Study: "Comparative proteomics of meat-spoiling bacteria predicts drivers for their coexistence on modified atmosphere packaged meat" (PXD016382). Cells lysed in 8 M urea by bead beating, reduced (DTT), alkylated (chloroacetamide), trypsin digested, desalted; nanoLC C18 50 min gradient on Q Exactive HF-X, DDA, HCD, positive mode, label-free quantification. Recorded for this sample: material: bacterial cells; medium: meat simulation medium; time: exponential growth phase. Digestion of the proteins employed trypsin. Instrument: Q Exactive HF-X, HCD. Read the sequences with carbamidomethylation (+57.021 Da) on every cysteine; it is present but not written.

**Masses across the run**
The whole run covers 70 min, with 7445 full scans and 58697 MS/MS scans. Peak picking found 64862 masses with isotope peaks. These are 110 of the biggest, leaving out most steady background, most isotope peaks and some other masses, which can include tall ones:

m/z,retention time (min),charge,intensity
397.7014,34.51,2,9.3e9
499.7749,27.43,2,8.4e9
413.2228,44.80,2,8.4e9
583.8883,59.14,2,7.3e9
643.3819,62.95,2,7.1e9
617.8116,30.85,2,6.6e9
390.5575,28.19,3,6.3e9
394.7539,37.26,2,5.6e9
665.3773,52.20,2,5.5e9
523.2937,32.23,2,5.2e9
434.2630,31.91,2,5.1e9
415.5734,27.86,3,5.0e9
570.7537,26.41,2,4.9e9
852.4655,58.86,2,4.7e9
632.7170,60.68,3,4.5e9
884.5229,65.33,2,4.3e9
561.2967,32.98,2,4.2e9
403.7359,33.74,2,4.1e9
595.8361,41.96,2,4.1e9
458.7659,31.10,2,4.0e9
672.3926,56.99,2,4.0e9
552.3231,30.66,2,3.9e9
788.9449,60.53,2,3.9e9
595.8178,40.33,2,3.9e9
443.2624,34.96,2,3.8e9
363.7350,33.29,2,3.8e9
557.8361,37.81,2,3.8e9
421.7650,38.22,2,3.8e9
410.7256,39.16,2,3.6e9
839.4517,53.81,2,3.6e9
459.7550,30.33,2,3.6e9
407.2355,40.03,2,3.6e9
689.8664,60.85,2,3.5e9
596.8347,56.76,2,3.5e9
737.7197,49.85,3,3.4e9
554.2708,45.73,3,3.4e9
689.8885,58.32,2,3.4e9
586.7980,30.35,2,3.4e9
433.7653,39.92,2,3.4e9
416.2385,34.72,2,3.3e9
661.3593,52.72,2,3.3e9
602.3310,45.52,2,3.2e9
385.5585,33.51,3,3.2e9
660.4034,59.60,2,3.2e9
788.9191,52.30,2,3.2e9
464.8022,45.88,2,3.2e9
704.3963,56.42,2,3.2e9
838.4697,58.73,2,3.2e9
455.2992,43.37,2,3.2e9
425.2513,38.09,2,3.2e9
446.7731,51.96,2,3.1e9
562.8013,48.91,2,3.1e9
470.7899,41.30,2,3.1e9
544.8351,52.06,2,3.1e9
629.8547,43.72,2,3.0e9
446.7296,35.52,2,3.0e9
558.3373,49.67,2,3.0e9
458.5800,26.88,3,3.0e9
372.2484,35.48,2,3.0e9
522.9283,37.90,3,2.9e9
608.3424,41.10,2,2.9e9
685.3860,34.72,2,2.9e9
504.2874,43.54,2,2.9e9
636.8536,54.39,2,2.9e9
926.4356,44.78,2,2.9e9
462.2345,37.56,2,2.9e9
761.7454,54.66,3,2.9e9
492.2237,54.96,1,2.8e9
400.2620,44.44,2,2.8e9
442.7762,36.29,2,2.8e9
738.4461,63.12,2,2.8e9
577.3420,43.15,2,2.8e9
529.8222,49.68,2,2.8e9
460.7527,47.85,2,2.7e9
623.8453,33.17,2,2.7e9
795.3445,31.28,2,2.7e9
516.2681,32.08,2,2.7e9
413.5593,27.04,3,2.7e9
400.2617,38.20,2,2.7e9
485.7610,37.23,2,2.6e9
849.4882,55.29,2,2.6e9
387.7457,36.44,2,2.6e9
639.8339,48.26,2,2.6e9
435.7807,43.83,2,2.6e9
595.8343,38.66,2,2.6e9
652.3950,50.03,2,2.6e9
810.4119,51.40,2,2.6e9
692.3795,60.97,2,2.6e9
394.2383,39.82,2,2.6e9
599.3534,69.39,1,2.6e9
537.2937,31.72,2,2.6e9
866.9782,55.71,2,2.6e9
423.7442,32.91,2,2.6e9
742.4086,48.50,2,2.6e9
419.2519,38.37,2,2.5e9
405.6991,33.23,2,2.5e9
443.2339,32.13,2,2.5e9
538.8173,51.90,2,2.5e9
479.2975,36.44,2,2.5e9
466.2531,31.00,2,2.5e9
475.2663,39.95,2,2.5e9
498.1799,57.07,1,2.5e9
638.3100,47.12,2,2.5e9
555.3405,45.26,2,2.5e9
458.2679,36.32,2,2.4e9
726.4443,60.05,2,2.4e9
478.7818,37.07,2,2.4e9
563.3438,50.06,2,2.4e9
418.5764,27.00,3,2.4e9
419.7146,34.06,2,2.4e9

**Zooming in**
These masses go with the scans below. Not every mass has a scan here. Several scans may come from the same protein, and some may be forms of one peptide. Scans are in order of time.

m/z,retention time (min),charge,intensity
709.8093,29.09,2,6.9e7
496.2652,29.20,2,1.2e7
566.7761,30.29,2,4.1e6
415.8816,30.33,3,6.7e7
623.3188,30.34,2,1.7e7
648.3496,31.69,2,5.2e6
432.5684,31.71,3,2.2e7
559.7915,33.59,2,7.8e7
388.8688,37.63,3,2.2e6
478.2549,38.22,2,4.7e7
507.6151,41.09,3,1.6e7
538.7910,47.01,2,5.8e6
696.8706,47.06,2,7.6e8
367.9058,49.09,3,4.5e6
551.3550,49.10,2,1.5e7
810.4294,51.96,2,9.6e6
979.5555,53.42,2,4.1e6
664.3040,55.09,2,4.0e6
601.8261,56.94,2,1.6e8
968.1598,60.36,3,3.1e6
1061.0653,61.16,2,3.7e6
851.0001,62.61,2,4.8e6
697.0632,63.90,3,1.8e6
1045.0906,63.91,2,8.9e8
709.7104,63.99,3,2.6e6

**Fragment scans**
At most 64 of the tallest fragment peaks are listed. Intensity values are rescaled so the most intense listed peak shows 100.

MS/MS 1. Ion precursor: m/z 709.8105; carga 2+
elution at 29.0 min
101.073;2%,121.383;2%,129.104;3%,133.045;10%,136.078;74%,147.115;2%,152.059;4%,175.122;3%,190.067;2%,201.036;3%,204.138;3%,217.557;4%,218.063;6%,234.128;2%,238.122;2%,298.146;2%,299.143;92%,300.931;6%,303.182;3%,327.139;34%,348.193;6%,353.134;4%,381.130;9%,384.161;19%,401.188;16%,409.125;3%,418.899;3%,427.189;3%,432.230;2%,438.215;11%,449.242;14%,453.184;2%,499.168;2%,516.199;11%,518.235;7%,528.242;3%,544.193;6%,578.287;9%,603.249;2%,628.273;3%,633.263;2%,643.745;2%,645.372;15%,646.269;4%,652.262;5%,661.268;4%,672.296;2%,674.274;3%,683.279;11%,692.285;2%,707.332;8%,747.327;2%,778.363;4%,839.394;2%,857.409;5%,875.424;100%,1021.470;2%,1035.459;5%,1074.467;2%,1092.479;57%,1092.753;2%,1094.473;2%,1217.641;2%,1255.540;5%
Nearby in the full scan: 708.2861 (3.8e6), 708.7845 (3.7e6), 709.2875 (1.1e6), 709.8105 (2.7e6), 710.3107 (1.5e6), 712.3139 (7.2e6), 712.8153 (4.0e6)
Peak identities: 147.115 y1; 204.138 y2; 348.193 y4; 449.242 y5; 578.287 y6; 707.332 y7; 778.363 y8; 875.424 y9; 438.215 y9 2+; 1035.459 y10; 518.235 y10 2+; 1092.479 y11; 1255.540 y12; 628.273 y12 2+; 327.139 b2; 384.161 b3; 544.193 b4; 129.104 y1-H2O; 857.409 y9-H2O; 1074.467 y11-H2O; 299.143 a2; 516.199 a4; 190.067 internal-GC-CO; 218.063 internal-GC; 298.146 internal-PAE; 381.130 internal-YGC; 427.189 internal-PAEE; 133.045 imm(C(cam)); 136.078 imm(Y)
Assignment: YYGCPAEETGSGK
Certainty: 99%
Source protein: p-aminobenzoyl-glutamate hydrolase subunit B (abgB, A0A2X0QIE0)

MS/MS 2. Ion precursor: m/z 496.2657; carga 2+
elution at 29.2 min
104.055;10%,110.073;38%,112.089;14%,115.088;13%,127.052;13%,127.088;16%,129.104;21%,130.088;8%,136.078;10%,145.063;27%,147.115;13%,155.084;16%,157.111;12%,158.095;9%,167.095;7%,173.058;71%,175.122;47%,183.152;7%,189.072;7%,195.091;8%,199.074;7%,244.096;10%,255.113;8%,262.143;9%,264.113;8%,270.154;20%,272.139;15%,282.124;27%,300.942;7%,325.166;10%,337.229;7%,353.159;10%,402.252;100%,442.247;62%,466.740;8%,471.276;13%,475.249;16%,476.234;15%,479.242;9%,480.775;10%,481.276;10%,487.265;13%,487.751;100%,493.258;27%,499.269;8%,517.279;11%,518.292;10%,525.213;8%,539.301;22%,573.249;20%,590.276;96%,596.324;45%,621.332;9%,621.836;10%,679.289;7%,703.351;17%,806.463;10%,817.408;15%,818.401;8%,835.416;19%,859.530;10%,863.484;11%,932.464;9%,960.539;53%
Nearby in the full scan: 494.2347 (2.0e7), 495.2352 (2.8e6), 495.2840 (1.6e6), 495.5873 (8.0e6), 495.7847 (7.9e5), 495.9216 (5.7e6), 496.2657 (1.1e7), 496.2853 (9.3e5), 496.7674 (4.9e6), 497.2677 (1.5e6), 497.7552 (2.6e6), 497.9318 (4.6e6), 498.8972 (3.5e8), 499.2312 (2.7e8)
Peak identities: 175.122 y1; 402.252 y3; 517.279 y4; 835.416 y7; 475.249 b4; 590.276 b5; 817.408 b7; 157.111 y1-H2O; 158.095 y1-NH3; 272.139 y2-NH3; 499.269 y4-H2O; 573.249 b5-NH3; 487.751 prec-NH3 2+; 112.089 imm(R-NH3)
Assignment: RGFNN[+0.9840]INR
Certainty: 98%
Source protein: Large ribosomal subunit protein uL15 (rplO, A0A1D2LJQ8)

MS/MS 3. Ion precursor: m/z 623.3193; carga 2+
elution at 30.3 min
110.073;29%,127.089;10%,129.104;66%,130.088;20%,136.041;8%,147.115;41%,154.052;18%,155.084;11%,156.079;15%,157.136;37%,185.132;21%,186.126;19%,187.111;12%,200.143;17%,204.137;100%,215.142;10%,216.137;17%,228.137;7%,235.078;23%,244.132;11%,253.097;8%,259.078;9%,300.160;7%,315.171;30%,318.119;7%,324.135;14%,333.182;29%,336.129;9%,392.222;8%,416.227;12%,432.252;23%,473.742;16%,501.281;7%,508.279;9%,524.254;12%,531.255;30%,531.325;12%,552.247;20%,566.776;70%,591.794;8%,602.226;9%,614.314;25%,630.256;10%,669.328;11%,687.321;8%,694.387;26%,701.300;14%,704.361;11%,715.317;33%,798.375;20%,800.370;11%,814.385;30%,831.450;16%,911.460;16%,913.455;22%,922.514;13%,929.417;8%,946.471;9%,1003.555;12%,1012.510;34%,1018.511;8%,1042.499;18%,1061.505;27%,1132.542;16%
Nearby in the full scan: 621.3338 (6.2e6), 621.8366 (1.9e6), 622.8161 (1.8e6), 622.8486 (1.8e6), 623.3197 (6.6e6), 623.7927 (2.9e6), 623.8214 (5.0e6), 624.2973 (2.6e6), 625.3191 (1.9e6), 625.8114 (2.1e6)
Peak identities: 147.115 y1; 204.137 y2; 333.182 y3; 432.252 y4; 531.325 y5; 694.387 y6; 831.450 y7; 416.227 y7 2+; 946.471 y8; 473.742 y8 2+; 1061.505 y9; 531.255 y9 2+; 1132.542 y10; 566.776 y10 2+; 185.132 b2; 300.160 b3; 552.247 b5; 715.317 b6; 814.385 b7; 913.455 b8; 1042.499 b9; 129.104 y1-H2O; 130.088 y1-NH3; 186.126 y2-H2O; 187.111 y2-NH3; 315.171 y3-H2O; 157.136 a2; 524.254 a5; 687.321 a6; 614.314 prec-H2O 2+; 253.097 internal-DH; 110.073 imm(H)
Assignment: IADDHYVVEGK
Certainty: 99%
Source protein: Putative magnesium efflux pump (yhdP, A0A2X0RRQ0)

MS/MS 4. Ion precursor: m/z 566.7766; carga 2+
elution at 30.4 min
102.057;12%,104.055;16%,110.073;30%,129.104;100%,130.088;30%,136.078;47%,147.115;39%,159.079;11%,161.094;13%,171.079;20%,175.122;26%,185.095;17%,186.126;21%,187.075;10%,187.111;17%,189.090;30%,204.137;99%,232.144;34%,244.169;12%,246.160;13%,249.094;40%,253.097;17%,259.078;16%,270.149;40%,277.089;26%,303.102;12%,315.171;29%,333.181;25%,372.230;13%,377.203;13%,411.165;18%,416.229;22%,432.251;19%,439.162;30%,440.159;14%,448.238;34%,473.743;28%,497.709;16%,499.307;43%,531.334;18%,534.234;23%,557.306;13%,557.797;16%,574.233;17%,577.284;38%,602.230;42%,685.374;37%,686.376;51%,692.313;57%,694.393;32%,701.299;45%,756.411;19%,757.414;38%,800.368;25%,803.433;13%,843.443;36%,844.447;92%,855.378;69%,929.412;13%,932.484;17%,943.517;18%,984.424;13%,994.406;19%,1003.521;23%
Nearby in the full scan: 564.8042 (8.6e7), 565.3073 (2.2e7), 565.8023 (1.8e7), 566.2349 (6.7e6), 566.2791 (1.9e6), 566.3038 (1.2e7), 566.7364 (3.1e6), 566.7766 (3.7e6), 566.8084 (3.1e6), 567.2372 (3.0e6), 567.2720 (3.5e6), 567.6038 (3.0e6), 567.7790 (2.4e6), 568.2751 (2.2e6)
Relative to scan 3, the neutral mass is about 113.09 Da lighter. Recurring here: scan 3's y1, y2, y3, y4, y6, y7 2+ and y8 2+. Moved by the same mass: that scan's b3 to 187.075 (b2 here), b5 to 439.162 (b4 here), b6 to 602.230 (b5 here), b7 to 701.299 (b6 here), b8 to 800.368 (b7 here).
Peak identities: 147.115 y1; 204.137 y2; 333.181 y3; 432.251 y4; 694.393 y6; 416.229 y7 2+; 473.743 y8 2+; 187.075 b2; 439.162 b4; 602.230 b5; 701.299 b6; 800.368 b7; 929.412 b8; 129.104 y1-H2O; 130.088 y1-NH3; 186.126 y2-H2O; 187.111 y2-NH3; 315.171 y3-H2O; 159.079 a2; 411.165 a4; 574.233 a5; 102.057 imm(E); 110.073 imm(H); 136.078 imm(Y)
Assignment: ADDHYVVEGK
Certainty: 99%
Source protein: Putative magnesium efflux pump (yhdP, A0A2X0RRQ0)

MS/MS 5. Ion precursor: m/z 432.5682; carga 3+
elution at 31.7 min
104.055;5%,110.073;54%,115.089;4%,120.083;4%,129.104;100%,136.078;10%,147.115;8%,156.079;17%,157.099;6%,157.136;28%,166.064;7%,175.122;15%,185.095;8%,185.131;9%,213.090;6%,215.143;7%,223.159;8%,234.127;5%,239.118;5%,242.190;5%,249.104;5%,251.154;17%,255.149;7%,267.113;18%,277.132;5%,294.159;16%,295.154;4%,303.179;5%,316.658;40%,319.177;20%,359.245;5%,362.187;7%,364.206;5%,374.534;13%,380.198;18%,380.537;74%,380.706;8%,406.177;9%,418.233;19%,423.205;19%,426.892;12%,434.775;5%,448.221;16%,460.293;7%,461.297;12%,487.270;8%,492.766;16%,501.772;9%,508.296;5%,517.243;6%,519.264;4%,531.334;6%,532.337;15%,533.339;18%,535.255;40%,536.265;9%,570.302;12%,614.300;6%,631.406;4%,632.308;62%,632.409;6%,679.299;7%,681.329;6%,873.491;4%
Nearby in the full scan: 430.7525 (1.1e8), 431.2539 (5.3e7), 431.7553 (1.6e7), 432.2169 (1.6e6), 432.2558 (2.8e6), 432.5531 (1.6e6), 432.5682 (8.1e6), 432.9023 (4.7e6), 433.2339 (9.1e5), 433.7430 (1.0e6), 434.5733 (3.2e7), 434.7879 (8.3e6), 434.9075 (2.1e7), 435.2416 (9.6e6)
Peak identities: 175.122 y1; 319.177 y3; 448.221 y4; 535.255 y5; 632.308 y6; 316.658 y6 2+; 380.706 y7 2+; 873.491 y8; 501.772 y9 2+; 570.302 y10 2+; 380.537 y10 3+; 157.099 b1; 294.159 b2; 423.205 b3; 517.243 y5-H2O; 614.300 y6-H2O; 492.766 y9-H2O 2+; 129.104 a1; 426.892 prec-NH3 3+; 185.095 internal-PS; 239.118 internal-HE-CO; 242.190 internal-LK; 249.104 internal-HE-H2O; 267.113 internal-HE; 362.187 internal-HEL-H2O; 380.198 internal-HEL; 508.296 internal-HELK; 110.073 imm(H)
Assignment: [+43.0058]-LHELKPSEGSR
Certainty: 90%
Source protein: Large ribosomal subunit protein uL15 (rplO, A0A1D2LJQ8)

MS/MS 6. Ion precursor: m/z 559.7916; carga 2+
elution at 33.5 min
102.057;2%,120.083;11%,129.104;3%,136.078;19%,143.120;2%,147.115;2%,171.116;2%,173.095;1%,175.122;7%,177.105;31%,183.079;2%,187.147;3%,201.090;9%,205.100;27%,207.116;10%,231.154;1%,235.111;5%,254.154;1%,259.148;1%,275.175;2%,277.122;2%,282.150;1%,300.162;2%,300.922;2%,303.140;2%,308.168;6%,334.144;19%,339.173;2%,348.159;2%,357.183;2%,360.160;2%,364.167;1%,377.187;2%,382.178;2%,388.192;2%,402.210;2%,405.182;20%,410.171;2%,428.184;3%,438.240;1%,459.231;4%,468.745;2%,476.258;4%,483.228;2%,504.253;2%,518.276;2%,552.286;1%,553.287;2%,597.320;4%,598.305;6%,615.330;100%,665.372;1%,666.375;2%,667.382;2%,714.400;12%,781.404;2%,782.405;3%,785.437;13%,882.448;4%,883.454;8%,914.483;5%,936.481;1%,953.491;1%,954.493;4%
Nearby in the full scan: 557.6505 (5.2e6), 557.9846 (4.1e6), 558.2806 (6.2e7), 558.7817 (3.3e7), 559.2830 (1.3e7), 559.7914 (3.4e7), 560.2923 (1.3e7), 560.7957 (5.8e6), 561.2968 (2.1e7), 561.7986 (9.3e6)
Peak identities: 175.122 y1; 518.276 y4; 615.330 y5; 308.168 y5 2+; 714.400 y6; 785.437 y7; 914.483 y8; 205.100 b2; 334.144 b3; 405.182 b4; 504.253 b5; 597.320 y5-H2O; 598.305 y5-NH3; 177.105 a2; 377.187 a4; 476.258 a5; 143.120 internal-AV-CO; 171.116 internal-AV; 173.095 internal-EA-CO; 183.079 internal-EA-H2O; 201.090 internal-EA; 277.122 internal-FE; 282.150 internal-EAV-H2O; 300.162 internal-EAV; 348.159 internal-FEA; 102.057 imm(E); 120.083 imm(F)
Assignment: GFEAVPTQNR
Certainty: 99%
Source protein: dUTP diphosphatase (dut, A0A1D2K4F2)
Probable co-eluting peptide: YATDINYGAK [z=2] - 147.115 y1; 235.111 b2; 275.175 y3; 438.240 y4; 552.286 y5; 665.372 y6

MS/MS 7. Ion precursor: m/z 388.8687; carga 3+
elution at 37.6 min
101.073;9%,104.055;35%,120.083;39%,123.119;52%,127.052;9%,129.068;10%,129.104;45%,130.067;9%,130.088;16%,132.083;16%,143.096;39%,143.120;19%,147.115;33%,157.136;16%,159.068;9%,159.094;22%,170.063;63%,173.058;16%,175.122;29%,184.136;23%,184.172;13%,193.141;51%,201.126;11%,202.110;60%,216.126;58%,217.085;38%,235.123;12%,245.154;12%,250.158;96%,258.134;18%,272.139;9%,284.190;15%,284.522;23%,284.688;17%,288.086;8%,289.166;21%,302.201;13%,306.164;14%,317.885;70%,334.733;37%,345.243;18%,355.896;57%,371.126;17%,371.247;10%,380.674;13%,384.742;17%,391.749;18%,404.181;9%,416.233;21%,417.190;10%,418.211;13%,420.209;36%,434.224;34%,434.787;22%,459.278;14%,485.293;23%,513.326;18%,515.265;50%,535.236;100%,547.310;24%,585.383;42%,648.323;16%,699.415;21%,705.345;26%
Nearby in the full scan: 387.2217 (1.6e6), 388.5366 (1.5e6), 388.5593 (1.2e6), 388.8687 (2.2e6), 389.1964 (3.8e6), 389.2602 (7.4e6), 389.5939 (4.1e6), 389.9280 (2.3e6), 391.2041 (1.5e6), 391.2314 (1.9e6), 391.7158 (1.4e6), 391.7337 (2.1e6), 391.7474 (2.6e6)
Peak identities: 175.122 y1; 306.164 y2; 434.224 y3; 547.310 y4; 417.190 y3-NH3; 104.055 imm(M)
Assignment: MKEPMLQMR picked at isotope +1
Certainty: 55%
Competing matches: something else (45%)
Source protein: MFS transporter (BTBSAS_140047, A0A1D2LPV2), if the peptide is right

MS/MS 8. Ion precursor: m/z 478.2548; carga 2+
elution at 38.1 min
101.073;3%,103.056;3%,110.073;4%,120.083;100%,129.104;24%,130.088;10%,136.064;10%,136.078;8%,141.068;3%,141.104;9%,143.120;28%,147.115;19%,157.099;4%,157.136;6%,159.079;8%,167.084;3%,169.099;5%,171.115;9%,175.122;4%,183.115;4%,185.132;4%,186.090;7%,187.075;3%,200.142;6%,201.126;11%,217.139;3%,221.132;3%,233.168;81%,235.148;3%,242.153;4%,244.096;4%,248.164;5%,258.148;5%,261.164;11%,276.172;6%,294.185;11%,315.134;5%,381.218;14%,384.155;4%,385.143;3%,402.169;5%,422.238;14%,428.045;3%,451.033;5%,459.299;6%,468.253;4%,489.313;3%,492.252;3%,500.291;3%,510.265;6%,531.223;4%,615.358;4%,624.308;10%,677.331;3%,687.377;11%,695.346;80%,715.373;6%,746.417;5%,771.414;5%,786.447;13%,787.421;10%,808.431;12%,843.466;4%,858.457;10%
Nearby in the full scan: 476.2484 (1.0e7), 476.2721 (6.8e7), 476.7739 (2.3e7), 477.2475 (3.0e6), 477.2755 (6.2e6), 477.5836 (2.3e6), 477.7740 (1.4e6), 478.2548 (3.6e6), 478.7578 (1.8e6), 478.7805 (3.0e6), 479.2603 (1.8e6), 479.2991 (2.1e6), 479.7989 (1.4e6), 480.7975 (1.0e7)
Peak identities: 147.115 y1; 294.185 y2; 381.218 y3; 510.265 y4; 624.308 y5; 695.346 y6; 808.431 y7; 261.164 b2; 129.104 y1-H2O; 130.088 y1-NH3; 492.252 y4-H2O; 677.331 y6-H2O; 233.168 a2; 157.136 internal-IA-CO; 185.132 internal-IA; 186.090 internal-AN; 244.096 internal-NE; 315.134 internal-ANE; 402.169 internal-ANES; 120.083 imm(F)
Assignment: FIANESFK
Certainty: 99%
Source protein: Putative magnesium efflux pump (yhdP, A0A2X0RRQ0)

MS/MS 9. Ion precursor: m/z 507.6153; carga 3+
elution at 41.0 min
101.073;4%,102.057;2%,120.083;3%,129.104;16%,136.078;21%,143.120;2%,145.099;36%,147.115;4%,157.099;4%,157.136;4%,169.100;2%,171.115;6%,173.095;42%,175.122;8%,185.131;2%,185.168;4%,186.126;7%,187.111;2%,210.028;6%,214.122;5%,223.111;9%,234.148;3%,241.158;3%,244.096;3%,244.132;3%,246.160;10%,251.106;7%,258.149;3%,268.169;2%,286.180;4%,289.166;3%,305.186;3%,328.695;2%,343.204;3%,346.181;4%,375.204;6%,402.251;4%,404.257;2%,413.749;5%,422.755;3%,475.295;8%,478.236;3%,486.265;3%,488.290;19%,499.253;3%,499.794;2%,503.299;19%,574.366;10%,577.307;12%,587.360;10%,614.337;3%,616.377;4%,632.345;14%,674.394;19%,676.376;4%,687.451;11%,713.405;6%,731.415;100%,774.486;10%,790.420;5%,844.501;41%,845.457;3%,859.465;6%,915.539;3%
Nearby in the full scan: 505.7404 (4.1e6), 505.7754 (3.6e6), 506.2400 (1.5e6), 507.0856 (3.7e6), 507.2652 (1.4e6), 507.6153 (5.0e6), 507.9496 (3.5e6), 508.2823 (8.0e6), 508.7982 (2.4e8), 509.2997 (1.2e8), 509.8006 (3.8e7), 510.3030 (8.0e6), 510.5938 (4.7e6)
Peak identities: 175.122 y1; 289.166 y2; 402.251 y3; 503.299 y4; 632.345 y5; 731.415 y6; 845.457 y7; 244.132 b2; 478.236 b4; 577.307 b5; 676.376 b6; 790.420 b7; 614.337 y5-H2O; 713.405 y6-H2O; 102.057 imm(E); 136.078 imm(Y)
Assignment: KDYAVVNVETLNR
Certainty: 99%
Source protein: Large ribosomal subunit protein uL15 (rplO, A0A1D2LJQ8)

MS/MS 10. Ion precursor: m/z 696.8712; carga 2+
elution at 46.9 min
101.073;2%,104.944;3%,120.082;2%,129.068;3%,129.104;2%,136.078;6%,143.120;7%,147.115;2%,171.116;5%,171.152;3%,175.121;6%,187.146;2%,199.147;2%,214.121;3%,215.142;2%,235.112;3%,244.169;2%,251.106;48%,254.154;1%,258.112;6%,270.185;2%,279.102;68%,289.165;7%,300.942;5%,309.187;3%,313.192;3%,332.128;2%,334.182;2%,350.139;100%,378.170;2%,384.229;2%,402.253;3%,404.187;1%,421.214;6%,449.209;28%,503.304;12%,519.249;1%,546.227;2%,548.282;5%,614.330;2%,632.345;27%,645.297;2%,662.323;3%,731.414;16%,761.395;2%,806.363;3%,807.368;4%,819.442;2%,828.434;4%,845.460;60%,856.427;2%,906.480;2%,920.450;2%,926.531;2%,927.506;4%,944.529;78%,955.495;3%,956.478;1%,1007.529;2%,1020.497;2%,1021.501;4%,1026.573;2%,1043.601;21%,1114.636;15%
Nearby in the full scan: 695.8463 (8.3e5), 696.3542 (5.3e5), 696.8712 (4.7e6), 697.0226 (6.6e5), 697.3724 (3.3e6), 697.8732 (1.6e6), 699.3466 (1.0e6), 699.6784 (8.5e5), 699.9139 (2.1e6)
Relative to scan 9, this peptide measures about 128.10 Da lighter. The peaks in common include scan 9's y1, y2, y3, y4, y5, y6 and y7. Moved by the same mass: scan 9's b4 to 350.139 (b3 here), b5 to 449.209 (b4 here), b6 to 548.282 (b5 here), b7 to 662.323 (b6 here).
Peak identities: 175.121 y1; 289.165 y2; 402.253 y3; 503.304 y4; 632.345 y5; 731.414 y6; 845.460 y7; 944.529 y8; 1043.601 y9; 1114.636 y10; 279.102 b2; 350.139 b3; 449.209 b4; 548.282 b5; 662.323 b6; 761.395 b7; 614.330 y5-H2O; 828.434 y7-NH3; 927.506 y8-NH3; 1026.573 y9-NH3; 332.128 b3-H2O; 645.297 b6-NH3; 251.106 a2; 421.214 a4; 143.120 internal-AV-CO; 171.116 internal-AV; 171.152 internal-VV-CO; 187.146 internal-TL-CO; 199.147 internal-VV; 214.121 internal-VN; 215.142 internal-TL; 235.112 internal-YA; 270.185 internal-AVV; 313.192 internal-VVN; 334.182 internal-YAV; 384.229 internal-AVVN; 136.078 imm(Y)
Assignment: DYAVVNVETLNR
Certainty: 99%
Source protein: Large ribosomal subunit protein uL15 (rplO, A0A1D2LJQ8)

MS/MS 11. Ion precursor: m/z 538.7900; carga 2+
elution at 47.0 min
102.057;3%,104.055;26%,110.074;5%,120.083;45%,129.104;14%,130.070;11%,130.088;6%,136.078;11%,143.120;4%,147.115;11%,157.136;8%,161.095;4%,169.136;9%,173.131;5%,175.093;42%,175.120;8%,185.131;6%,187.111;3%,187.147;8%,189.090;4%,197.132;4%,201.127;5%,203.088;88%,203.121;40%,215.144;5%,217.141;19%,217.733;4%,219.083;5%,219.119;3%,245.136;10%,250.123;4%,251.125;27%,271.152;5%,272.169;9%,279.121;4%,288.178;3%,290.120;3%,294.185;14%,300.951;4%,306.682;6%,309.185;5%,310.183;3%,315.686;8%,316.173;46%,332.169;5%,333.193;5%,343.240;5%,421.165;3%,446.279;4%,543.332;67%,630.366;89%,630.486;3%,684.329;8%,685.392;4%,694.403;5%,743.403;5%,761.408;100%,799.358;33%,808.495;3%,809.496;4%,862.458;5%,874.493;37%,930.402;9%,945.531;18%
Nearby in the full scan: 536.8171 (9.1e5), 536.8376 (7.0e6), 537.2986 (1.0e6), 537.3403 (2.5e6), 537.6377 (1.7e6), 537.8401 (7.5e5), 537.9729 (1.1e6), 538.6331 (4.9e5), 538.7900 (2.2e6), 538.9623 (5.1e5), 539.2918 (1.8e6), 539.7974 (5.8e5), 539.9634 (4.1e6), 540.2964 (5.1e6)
Peak identities: 175.120 y1; 333.193 y3; 446.279 y4; 543.332 y5; 272.169 y5 2+; 630.366 y6; 315.686 y6 2+; 761.408 y7; 874.493 y8; 945.531 y9; 203.088 b2; 316.173 b3; 306.682 y6-H2O 2+; 743.403 y7-H2O; 175.093 a2; 288.178 a3; 157.136 internal-AI-CO; 185.131 internal-AI; 187.147 internal-IT-CO; 197.132 internal-IT-H2O; 215.144 internal-IT; 217.141 internal-IM-CO; 219.083 internal-MS; 245.136 internal-IM; 332.169 internal-IMS; 104.055 imm(M)
Assignment: MAIMSPITGR
Certainty: 99%
Source protein: MFS transporter (BTBSAS_140047, A0A1D2LPV2)

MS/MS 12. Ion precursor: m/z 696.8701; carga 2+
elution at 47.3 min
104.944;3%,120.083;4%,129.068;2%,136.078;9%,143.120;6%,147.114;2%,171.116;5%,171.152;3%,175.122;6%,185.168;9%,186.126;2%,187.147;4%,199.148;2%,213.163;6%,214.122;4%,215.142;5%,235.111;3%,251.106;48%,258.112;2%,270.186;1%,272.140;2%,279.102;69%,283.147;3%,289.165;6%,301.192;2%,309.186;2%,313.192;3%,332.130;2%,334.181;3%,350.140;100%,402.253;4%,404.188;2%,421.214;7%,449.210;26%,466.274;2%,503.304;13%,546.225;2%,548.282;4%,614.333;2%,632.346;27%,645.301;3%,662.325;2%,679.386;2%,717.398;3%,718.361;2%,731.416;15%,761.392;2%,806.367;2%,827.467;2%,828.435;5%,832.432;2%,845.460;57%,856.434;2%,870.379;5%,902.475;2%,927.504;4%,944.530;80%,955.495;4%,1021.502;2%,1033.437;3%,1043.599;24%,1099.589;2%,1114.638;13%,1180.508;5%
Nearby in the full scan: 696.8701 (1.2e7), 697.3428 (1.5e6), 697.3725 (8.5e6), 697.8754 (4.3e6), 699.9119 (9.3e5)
Same precursor as scan 10 and at about the same time. Recurring here: that scan's y3, y4, y5, y6, y7, y8, y9 and y10.
Peak identities: 175.122 y1; 289.165 y2; 402.253 y3; 503.304 y4; 632.346 y5; 731.416 y6; 845.460 y7; 944.530 y8; 1043.599 y9; 1114.638 y10; 279.102 b2; 350.140 b3; 449.210 b4; 548.282 b5; 662.325 b6; 761.392 b7; 272.140 y2-NH3; 614.333 y5-H2O; 828.435 y7-NH3; 927.504 y8-NH3; 332.130 b3-H2O; 645.301 b6-NH3; 251.106 a2; 421.214 a4; 143.120 internal-AV-CO; 171.116 internal-AV; 171.152 internal-VV-CO; 186.126 internal-VN-CO; 187.147 internal-TL-CO; 199.148 internal-VV; 214.122 internal-VN; 215.142 internal-TL; 235.111 internal-YA; 270.186 internal-AVV; 313.192 internal-VVN; 334.181 internal-YAV; 136.078 imm(Y)
Assignment: DYAVVNVETLNR
Certainty: 99%
Source protein: Large ribosomal subunit protein uL15 (rplO, A0A1D2LJQ8)

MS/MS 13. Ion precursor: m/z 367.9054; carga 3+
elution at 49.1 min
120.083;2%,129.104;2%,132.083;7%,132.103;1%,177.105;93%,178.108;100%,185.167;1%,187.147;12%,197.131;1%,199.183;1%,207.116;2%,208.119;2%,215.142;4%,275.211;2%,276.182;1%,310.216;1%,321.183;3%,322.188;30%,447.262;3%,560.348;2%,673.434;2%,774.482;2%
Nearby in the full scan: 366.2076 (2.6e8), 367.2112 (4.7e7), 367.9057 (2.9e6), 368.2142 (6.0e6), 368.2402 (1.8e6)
Peak identities: 275.211 y2; 447.262 y4; 560.348 y5; 673.434 y6; 774.482 y7; 215.142 b2; 129.104 y1-H2O; 197.131 b2-H2O; 310.216 b3-H2O; 187.147 a2
Assignment: TLLTLLGDKK
Certainty: 90%
Source protein: p-aminobenzoyl-glutamate hydrolase subunit B (abgB, A0A2X0QIE0)

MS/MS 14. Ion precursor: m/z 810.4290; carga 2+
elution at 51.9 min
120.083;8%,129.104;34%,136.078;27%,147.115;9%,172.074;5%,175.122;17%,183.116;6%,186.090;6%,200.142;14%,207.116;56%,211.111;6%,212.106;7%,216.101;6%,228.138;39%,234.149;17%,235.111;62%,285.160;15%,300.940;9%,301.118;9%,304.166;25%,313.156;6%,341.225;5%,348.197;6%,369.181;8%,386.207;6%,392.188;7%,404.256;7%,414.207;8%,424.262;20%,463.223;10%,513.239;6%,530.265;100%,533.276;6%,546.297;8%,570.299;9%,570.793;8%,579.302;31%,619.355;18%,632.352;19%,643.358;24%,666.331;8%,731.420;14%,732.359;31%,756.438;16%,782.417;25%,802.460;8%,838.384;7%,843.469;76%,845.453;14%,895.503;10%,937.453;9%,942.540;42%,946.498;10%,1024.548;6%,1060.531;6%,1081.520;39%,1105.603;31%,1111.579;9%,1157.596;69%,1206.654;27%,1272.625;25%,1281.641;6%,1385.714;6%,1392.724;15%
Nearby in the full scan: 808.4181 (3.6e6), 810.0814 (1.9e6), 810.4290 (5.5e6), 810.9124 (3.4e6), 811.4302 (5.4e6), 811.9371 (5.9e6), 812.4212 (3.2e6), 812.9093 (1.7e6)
Peak identities: 175.122 y1; 304.166 y2; 530.265 y4; 756.438 y6; 843.469 y7; 942.540 y8; 1105.603 y9; 1206.654 y10; 1392.724 y12; 228.138 b2; 285.160 b3; 414.207 b4; 513.239 y4-NH3; 211.111 b2-NH3; 200.142 a2; 386.207 a4; 301.118 internal-NGE; 136.078 imm(Y)
Assignment: LNGETYVSLIPEER
Certainty: 99%
Source protein: p-aminobenzoyl-glutamate hydrolase subunit B (abgB, A0A2X0QIE0)
Probable co-eluting peptide: KFDAAVVANADNTSELYSQAVSK [z=3] - 147.115 y1; 234.149 y2; 404.256 y4; 632.352 b6; 731.420 b7; 782.417 y7; 802.460 b8; 895.503 y8; 1024.548 y9; 1111.579 y10

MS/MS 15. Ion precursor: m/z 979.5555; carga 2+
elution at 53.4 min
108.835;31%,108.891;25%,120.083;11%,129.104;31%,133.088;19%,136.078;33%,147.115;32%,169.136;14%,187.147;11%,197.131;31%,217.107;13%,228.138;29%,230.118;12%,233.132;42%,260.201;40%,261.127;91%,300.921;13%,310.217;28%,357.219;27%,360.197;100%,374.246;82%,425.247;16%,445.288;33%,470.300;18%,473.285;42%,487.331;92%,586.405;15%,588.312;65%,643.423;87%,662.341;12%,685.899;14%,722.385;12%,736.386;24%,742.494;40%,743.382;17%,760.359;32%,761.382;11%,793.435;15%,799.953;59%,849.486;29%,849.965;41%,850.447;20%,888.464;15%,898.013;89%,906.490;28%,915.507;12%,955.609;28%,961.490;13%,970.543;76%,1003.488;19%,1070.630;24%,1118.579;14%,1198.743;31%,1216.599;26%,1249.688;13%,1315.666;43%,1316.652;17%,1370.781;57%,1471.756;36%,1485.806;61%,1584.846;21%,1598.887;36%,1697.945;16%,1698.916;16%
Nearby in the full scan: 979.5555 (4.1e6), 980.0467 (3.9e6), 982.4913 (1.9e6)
Peak identities: 147.115 y1; 260.201 y2; 374.246 y3; 487.331 y4; 586.405 y5; 643.423 y6; 742.494 y7; 955.609 y9; 1070.630 y10; 1198.743 y11; 1370.781 y13; 685.899 y13 2+; 1485.806 y14; 1598.887 y15; 799.953 y15 2+; 849.486 y16 2+; 898.013 y17 2+; 261.127 b2; 360.197 b3; 473.285 b4; 588.312 b5; 760.359 b7; 888.464 b8; 1003.488 b9; 1216.599 b11; 1315.666 b12; 1471.756 b14; 736.386 b14 2+; 1584.846 b15; 906.490 b17 2+; 129.104 y1-H2O; 357.219 y3-NH3; 470.300 y4-NH3; 233.132 a2; 445.288 a4; 970.543 prec-H2O 2+; 169.136 internal-PV-CO; 197.131 internal-PV; 228.138 internal-LN; 310.217 internal-PVI; 425.247 internal-PVID; 136.078 imm(Y)
Assignment: YPVIDGDKDNVVGVLNLK
Certainty: 90%
Source protein: Putative magnesium efflux pump (yhdP, A0A2X0RRQ0)

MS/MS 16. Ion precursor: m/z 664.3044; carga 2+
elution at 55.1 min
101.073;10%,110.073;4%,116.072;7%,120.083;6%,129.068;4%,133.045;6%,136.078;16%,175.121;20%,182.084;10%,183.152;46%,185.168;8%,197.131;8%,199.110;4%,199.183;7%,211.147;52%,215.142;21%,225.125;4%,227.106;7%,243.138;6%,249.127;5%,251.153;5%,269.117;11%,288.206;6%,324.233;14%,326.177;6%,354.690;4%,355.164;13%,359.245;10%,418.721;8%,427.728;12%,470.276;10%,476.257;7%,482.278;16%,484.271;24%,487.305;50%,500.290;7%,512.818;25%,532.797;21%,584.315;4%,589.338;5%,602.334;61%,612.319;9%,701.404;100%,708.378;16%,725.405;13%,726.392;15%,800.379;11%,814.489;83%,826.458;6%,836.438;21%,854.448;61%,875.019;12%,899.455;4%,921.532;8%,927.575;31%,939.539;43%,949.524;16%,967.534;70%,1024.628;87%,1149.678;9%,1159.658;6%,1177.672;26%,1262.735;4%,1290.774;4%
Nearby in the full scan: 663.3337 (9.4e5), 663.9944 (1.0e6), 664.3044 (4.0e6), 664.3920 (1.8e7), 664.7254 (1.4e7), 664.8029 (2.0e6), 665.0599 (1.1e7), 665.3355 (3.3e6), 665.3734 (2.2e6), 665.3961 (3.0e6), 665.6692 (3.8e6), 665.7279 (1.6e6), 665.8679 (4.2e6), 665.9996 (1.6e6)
Peak identities: 182.084 y1; 269.117 y2; 251.153 b2; 584.315 b4; 800.379 b6; 899.455 b7; 110.073 imm(H); 120.083 imm(F); 133.045 imm(C(cam)); 136.078 imm(Y)
Assignment: HLFWTDVCSY
Certainty: 60%
Competing matches: something else (40%)
Source protein: dUTP diphosphatase (dut, A0A1D2K4F2), if the peptide is right

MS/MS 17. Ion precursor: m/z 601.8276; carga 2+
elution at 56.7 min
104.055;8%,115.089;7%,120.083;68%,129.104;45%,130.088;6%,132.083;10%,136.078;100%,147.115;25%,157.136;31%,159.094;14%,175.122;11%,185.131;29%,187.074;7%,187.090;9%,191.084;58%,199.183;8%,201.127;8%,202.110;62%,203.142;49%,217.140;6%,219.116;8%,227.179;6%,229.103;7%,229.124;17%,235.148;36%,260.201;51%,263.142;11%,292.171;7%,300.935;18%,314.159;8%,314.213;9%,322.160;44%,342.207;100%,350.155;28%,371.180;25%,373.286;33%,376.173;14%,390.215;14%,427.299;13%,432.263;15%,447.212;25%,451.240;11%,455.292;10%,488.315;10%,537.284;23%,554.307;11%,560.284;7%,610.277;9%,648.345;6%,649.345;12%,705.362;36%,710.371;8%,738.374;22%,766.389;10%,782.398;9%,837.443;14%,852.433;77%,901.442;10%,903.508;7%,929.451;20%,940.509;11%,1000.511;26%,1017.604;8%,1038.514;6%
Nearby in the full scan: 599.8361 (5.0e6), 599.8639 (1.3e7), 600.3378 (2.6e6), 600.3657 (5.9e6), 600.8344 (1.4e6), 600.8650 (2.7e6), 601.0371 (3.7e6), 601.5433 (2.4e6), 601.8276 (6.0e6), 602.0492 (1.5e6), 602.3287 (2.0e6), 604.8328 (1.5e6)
Peak identities: 203.142 y2; 649.345 y6; 940.509 y8; 263.142 b2; 554.307 b4; 782.398 b6; 1000.511 b8; 185.131 y2-H2O; 537.284 b4-NH3; 235.148 a2; 350.155 internal-MFA; 376.173 internal-PMF; 447.212 internal-PMFA; 104.055 imm(M); 120.083 imm(F); 136.078 imm(Y)
Assignment: VYKYPMFALA
Certainty: 65%
Competing matches: something else (35%)
Source protein: MFS transporter (BTBSAS_140047, A0A1D2LPV2), if the peptide is right

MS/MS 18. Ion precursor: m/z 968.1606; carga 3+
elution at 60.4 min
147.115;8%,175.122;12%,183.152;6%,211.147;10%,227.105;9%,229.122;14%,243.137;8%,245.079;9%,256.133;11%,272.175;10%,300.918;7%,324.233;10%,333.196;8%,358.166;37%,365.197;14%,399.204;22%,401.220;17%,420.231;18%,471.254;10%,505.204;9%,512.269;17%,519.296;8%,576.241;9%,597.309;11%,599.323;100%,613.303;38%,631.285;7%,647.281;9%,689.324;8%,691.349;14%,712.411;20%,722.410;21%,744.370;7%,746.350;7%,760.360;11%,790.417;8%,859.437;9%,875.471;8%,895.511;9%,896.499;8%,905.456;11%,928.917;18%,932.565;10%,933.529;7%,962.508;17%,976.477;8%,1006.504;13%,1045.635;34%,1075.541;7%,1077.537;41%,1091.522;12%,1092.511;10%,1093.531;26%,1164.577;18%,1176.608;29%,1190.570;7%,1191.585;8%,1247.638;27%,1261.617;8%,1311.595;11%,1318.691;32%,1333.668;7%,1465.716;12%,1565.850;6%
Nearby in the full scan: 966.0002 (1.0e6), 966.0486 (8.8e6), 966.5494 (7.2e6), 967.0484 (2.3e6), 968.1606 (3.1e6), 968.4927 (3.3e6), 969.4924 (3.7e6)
Peak identities: 147.115 y1; 333.196 y2; 420.231 y3; 519.296 y4; 691.349 y6; 790.417 y7; 905.456 y8; 1006.504 y9; 1093.531 y10; 1164.577 y11; 1311.595 y12; 928.917 y17 2+; 365.197 b3; 512.269 b4; 722.410 b6; 1045.635 b9; 324.233 internal-IPL
Assignment: INHFPIPLLPESTMM[+15.9949]ASTDVGDVSWK picked at isotope +1
Certainty: 85%
Competing matches: INHFPIPLLPESTM[+15.9949]MASTDVGDVSWK picked at isotope +1 (10%)
Source protein: p-aminobenzoyl-glutamate hydrolase subunit B (abgB, A0A2X0QIE0)

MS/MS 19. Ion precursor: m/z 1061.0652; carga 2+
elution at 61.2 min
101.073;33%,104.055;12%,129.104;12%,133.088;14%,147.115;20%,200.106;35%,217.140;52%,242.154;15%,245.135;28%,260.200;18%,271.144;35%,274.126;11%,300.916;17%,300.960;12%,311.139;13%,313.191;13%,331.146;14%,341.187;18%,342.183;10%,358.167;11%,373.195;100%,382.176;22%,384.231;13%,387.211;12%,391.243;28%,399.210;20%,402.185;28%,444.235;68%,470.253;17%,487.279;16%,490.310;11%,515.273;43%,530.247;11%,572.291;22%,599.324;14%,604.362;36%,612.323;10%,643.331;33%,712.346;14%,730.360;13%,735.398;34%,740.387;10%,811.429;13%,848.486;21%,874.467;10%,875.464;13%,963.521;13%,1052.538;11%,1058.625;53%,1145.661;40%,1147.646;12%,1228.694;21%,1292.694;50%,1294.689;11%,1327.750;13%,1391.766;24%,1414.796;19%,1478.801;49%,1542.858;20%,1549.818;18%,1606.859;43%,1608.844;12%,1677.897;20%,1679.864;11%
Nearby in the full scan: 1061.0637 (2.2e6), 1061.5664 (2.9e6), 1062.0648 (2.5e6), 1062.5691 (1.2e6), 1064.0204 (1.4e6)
Peak identities: 147.115 y1; 260.200 y2; 391.243 y3; 490.310 y4; 604.362 y5; 735.398 y6; 848.486 y7; 1058.625 y9; 1145.661 y10; 1292.694 y11; 1391.766 y12; 1478.801 y13; 1606.859 y15; 1677.897 y16; 245.135 b2; 373.195 b3; 444.235 b4; 515.273 b5; 572.291 b6; 643.331 b7; 730.360 b8; 129.104 y1-H2O; 1228.694 y11-CH4SO; 1414.796 y13-CH4SO; 1542.858 y15-CH4SO; 811.429 b9-H2O; 217.140 a2; 487.279 a5; 200.106 internal-QA; 242.154 internal-IQ; 271.144 internal-QAA; 313.191 internal-IQA; 384.231 internal-IQAA; 101.073 imm(Q); 104.055 imm(M)
Assignment: MIQAAGASVM[+15.9949]SPLLMNVMLK
Certainty: 99%
Source protein: MFS transporter (BTBSAS_140047, A0A1D2LPV2)

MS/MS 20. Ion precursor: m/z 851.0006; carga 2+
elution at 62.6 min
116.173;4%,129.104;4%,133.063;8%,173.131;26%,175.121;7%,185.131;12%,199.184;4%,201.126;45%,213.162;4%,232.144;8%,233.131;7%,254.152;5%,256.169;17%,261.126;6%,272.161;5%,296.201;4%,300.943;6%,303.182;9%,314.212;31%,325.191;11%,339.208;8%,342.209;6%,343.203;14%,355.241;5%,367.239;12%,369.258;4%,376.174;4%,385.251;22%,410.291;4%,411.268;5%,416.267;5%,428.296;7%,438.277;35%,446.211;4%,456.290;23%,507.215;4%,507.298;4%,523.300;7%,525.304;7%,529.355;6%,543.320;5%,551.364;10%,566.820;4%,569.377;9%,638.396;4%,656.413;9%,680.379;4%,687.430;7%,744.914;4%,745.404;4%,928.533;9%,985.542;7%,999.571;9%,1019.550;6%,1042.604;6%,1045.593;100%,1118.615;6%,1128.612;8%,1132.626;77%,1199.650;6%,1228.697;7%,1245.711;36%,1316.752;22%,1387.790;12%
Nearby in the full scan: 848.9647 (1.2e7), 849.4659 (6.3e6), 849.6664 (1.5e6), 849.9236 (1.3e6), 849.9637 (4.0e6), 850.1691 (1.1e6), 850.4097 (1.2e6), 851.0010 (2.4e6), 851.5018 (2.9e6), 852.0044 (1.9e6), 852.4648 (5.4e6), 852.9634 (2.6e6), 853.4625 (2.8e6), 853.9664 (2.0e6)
Peak identities: 175.121 y1; 232.144 y2; 303.182 y3; 416.267 y4; 529.355 y5; 687.430 y7; 1045.593 y10; 523.300 y10 2+; 1132.626 y11; 566.820 y11 2+; 1245.711 y12; 1316.752 y13; 1387.790 y14; 201.126 b2; 314.212 b3; 385.251 b4; 456.290 b5; 569.377 b6; 656.413 b7; 1228.697 y12-NH3; 296.201 b3-H2O; 367.239 b4-H2O; 438.277 b5-H2O; 551.364 b6-H2O; 638.396 b7-H2O; 173.131 a2; 428.296 a5; 185.131 internal-LA; 213.162 internal-VL; 256.169 internal-LAA; 343.203 internal-AALS; 355.241 internal-VLAA; 369.258 internal-LAAL; 446.211 internal-SPNF
Assignment: TVLAALSPNFGTLLAGR
Certainty: 99%
Source protein: MFS transporter (BTBSAS_140047, A0A1D2LPV2)

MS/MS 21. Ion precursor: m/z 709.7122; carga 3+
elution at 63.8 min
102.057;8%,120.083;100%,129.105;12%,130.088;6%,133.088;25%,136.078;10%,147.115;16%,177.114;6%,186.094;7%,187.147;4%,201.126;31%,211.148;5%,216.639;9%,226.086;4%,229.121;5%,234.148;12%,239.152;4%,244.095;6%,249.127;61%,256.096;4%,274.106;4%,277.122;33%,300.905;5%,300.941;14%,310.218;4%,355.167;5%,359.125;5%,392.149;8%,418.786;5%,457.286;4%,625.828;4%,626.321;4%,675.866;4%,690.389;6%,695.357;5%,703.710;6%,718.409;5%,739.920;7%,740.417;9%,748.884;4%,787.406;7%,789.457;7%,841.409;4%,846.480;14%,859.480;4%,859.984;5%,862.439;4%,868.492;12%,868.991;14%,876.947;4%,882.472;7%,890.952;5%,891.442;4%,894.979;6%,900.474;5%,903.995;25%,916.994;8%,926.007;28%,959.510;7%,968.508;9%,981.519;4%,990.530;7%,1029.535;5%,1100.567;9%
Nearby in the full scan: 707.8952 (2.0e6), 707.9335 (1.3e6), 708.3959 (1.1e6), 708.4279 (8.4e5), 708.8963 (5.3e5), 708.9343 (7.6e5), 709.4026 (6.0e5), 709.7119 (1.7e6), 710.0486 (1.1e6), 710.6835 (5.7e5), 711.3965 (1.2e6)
Peak identities: 147.115 y1; 234.148 y2; 690.389 y13 2+; 739.920 y14 2+; 789.457 y15 2+; 868.492 y17 2+; 926.007 y18 2+; 990.530 y19 2+; 277.122 b2; 392.149 b3; 129.105 y1-H2O; 130.088 y1-NH3; 859.480 y17-H2O 2+; 859.984 y17-NH3 2+; 916.994 y18-H2O 2+; 981.519 y19-H2O 2+; 249.127 a2; 703.710 prec-H2O 3+; 201.126 internal-TV; 256.096 internal-DGT-H2O; 274.106 internal-DGT; 102.057 imm(E); 120.083 imm(F); 740.417 y14 2+ isotope; 868.991 y17 2+ isotope
Assignment: FEDGTVVTPALLIETGVISK, carrying a calcium ion in place of two protons (+37.947 Da) at an undetermined site
Certainty: 35%
Competing matches: something else (65%)
Source protein: Large ribosomal subunit protein uL15 (rplO, A0A1D2LJQ8), if the peptide is right

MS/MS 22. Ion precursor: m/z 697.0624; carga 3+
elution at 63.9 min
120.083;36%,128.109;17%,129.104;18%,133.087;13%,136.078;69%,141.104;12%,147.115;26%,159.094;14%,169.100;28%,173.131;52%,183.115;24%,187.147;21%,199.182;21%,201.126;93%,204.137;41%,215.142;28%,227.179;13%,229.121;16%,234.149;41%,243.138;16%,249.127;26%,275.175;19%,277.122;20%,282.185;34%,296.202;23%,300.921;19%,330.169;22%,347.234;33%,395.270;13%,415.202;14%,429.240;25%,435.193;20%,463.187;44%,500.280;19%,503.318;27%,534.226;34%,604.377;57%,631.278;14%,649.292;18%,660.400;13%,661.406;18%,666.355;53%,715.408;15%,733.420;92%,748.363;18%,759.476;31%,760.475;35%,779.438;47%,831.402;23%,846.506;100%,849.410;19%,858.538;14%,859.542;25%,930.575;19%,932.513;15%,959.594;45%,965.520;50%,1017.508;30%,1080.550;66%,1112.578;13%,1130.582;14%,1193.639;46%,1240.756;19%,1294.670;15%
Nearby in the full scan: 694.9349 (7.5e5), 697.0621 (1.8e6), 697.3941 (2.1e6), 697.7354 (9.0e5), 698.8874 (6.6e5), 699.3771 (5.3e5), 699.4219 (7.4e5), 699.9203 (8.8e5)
Peak identities: 147.115 y1; 234.149 y2; 347.234 y3; 604.377 y6; 733.420 y7; 846.506 y8; 959.594 y9; 1240.756 y12; 277.122 b2; 649.292 b6; 748.363 b7; 849.410 b8; 1017.508 b10; 1130.582 b11; 129.104 y1-H2O; 215.142 y4-NH3 2+; 715.408 y7-H2O; 631.278 b6-H2O; 831.402 b8-H2O; 1112.578 b11-H2O; 249.127 a2; 282.185 internal-PAL; 395.270 internal-PALL; 120.083 imm(F)
Assignment: FEDGTVVTPALLIETGVISK
Certainty: 99%
Source protein: Large ribosomal subunit protein uL15 (rplO, A0A1D2LJQ8)

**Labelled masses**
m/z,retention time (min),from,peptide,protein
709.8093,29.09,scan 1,YYGCPAEETGSGK,abgB
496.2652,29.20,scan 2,RGFNN[+0.9840]INR,rplO
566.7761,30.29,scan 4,ADDHYVVEGK,yhdP
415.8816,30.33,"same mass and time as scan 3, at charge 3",IADDHYVVEGK,yhdP
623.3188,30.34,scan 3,IADDHYVVEGK,yhdP
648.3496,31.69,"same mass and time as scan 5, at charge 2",[+43.0058]-LHELKPSEGSR,rplO
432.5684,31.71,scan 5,[+43.0058]-LHELKPSEGSR,rplO
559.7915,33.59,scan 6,GFEAVPTQNR,dut
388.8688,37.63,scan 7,MKEPMLQMR picked at isotope +1 (uncertain),"MFS transporter (A0A1D2LPV2), if the peptide is right"
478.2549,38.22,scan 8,FIANESFK,yhdP
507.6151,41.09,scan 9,KDYAVVNVETLNR,rplO
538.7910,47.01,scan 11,MAIMSPITGR,MFS transporter (A0A1D2LPV2)
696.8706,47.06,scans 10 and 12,DYAVVNVETLNR,rplO
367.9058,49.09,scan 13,TLLTLLGDKK,abgB
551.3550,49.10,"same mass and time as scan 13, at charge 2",TLLTLLGDKK,abgB
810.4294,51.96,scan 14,LNGETYVSLIPEER,abgB
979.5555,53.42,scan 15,YPVIDGDKDNVVGVLNLK,yhdP
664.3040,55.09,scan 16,HLFWTDVCSY (uncertain),"dut, if the peptide is right"
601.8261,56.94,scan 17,VYKYPMFALA (uncertain),"MFS transporter (A0A1D2LPV2), if the peptide is right"
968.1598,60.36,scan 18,INHFPIPLLPESTMM[+15.9949]ASTDVGDVSWK picked at isotope +1 (site uncertain),abgB
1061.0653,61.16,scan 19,MIQAAGASVM[+15.9949]SPLLMNVMLK,MFS transporter (A0A1D2LPV2)
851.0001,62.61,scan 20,TVLAALSPNFGTLLAGR,MFS transporter (A0A1D2LPV2)
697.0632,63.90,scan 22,FEDGTVVTPALLIETGVISK,rplO
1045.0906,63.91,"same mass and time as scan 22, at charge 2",FEDGTVVTPALLIETGVISK,rplO
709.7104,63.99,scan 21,FEDGTVVTPALLIETGVISK with a calcium ion in place of two protons (+37.947 Da) (unlocalised) (only a guess),"rplO, if the peptide is right"

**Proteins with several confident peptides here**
- Scans 1, 13, 14 and 18: 4 peptides of p-aminobenzoyl-glutamate hydrolase subunit B (abgB, A0A2X0QIE0). These scans cover residues 136-148, 348-383 and 450-463 of its 465 residues.
- Scans 2, 5, 9, 10, 12 and 22: 5 peptides of Large ribosomal subunit protein uL15 (rplO, A0A1D2LJQ8). These scans cover residues 3-13 and 64-104 of its 146 residues. Scan 21 may belong here too.
- Scans 3, 4, 8 and 15: 4 peptides of Putative magnesium efflux pump (yhdP, A0A2X0RRQ0). These scans cover residues 185-192, 249-266 and 355-365 of its 440 residues.
- Scans 11, 19 and 20: 3 peptides of MFS transporter (BTBSAS_140047, A0A1D2LPV2). These scans cover residues 92-128 and 314-323 of its 493 residues. Scans 7 and 17 may belong here too.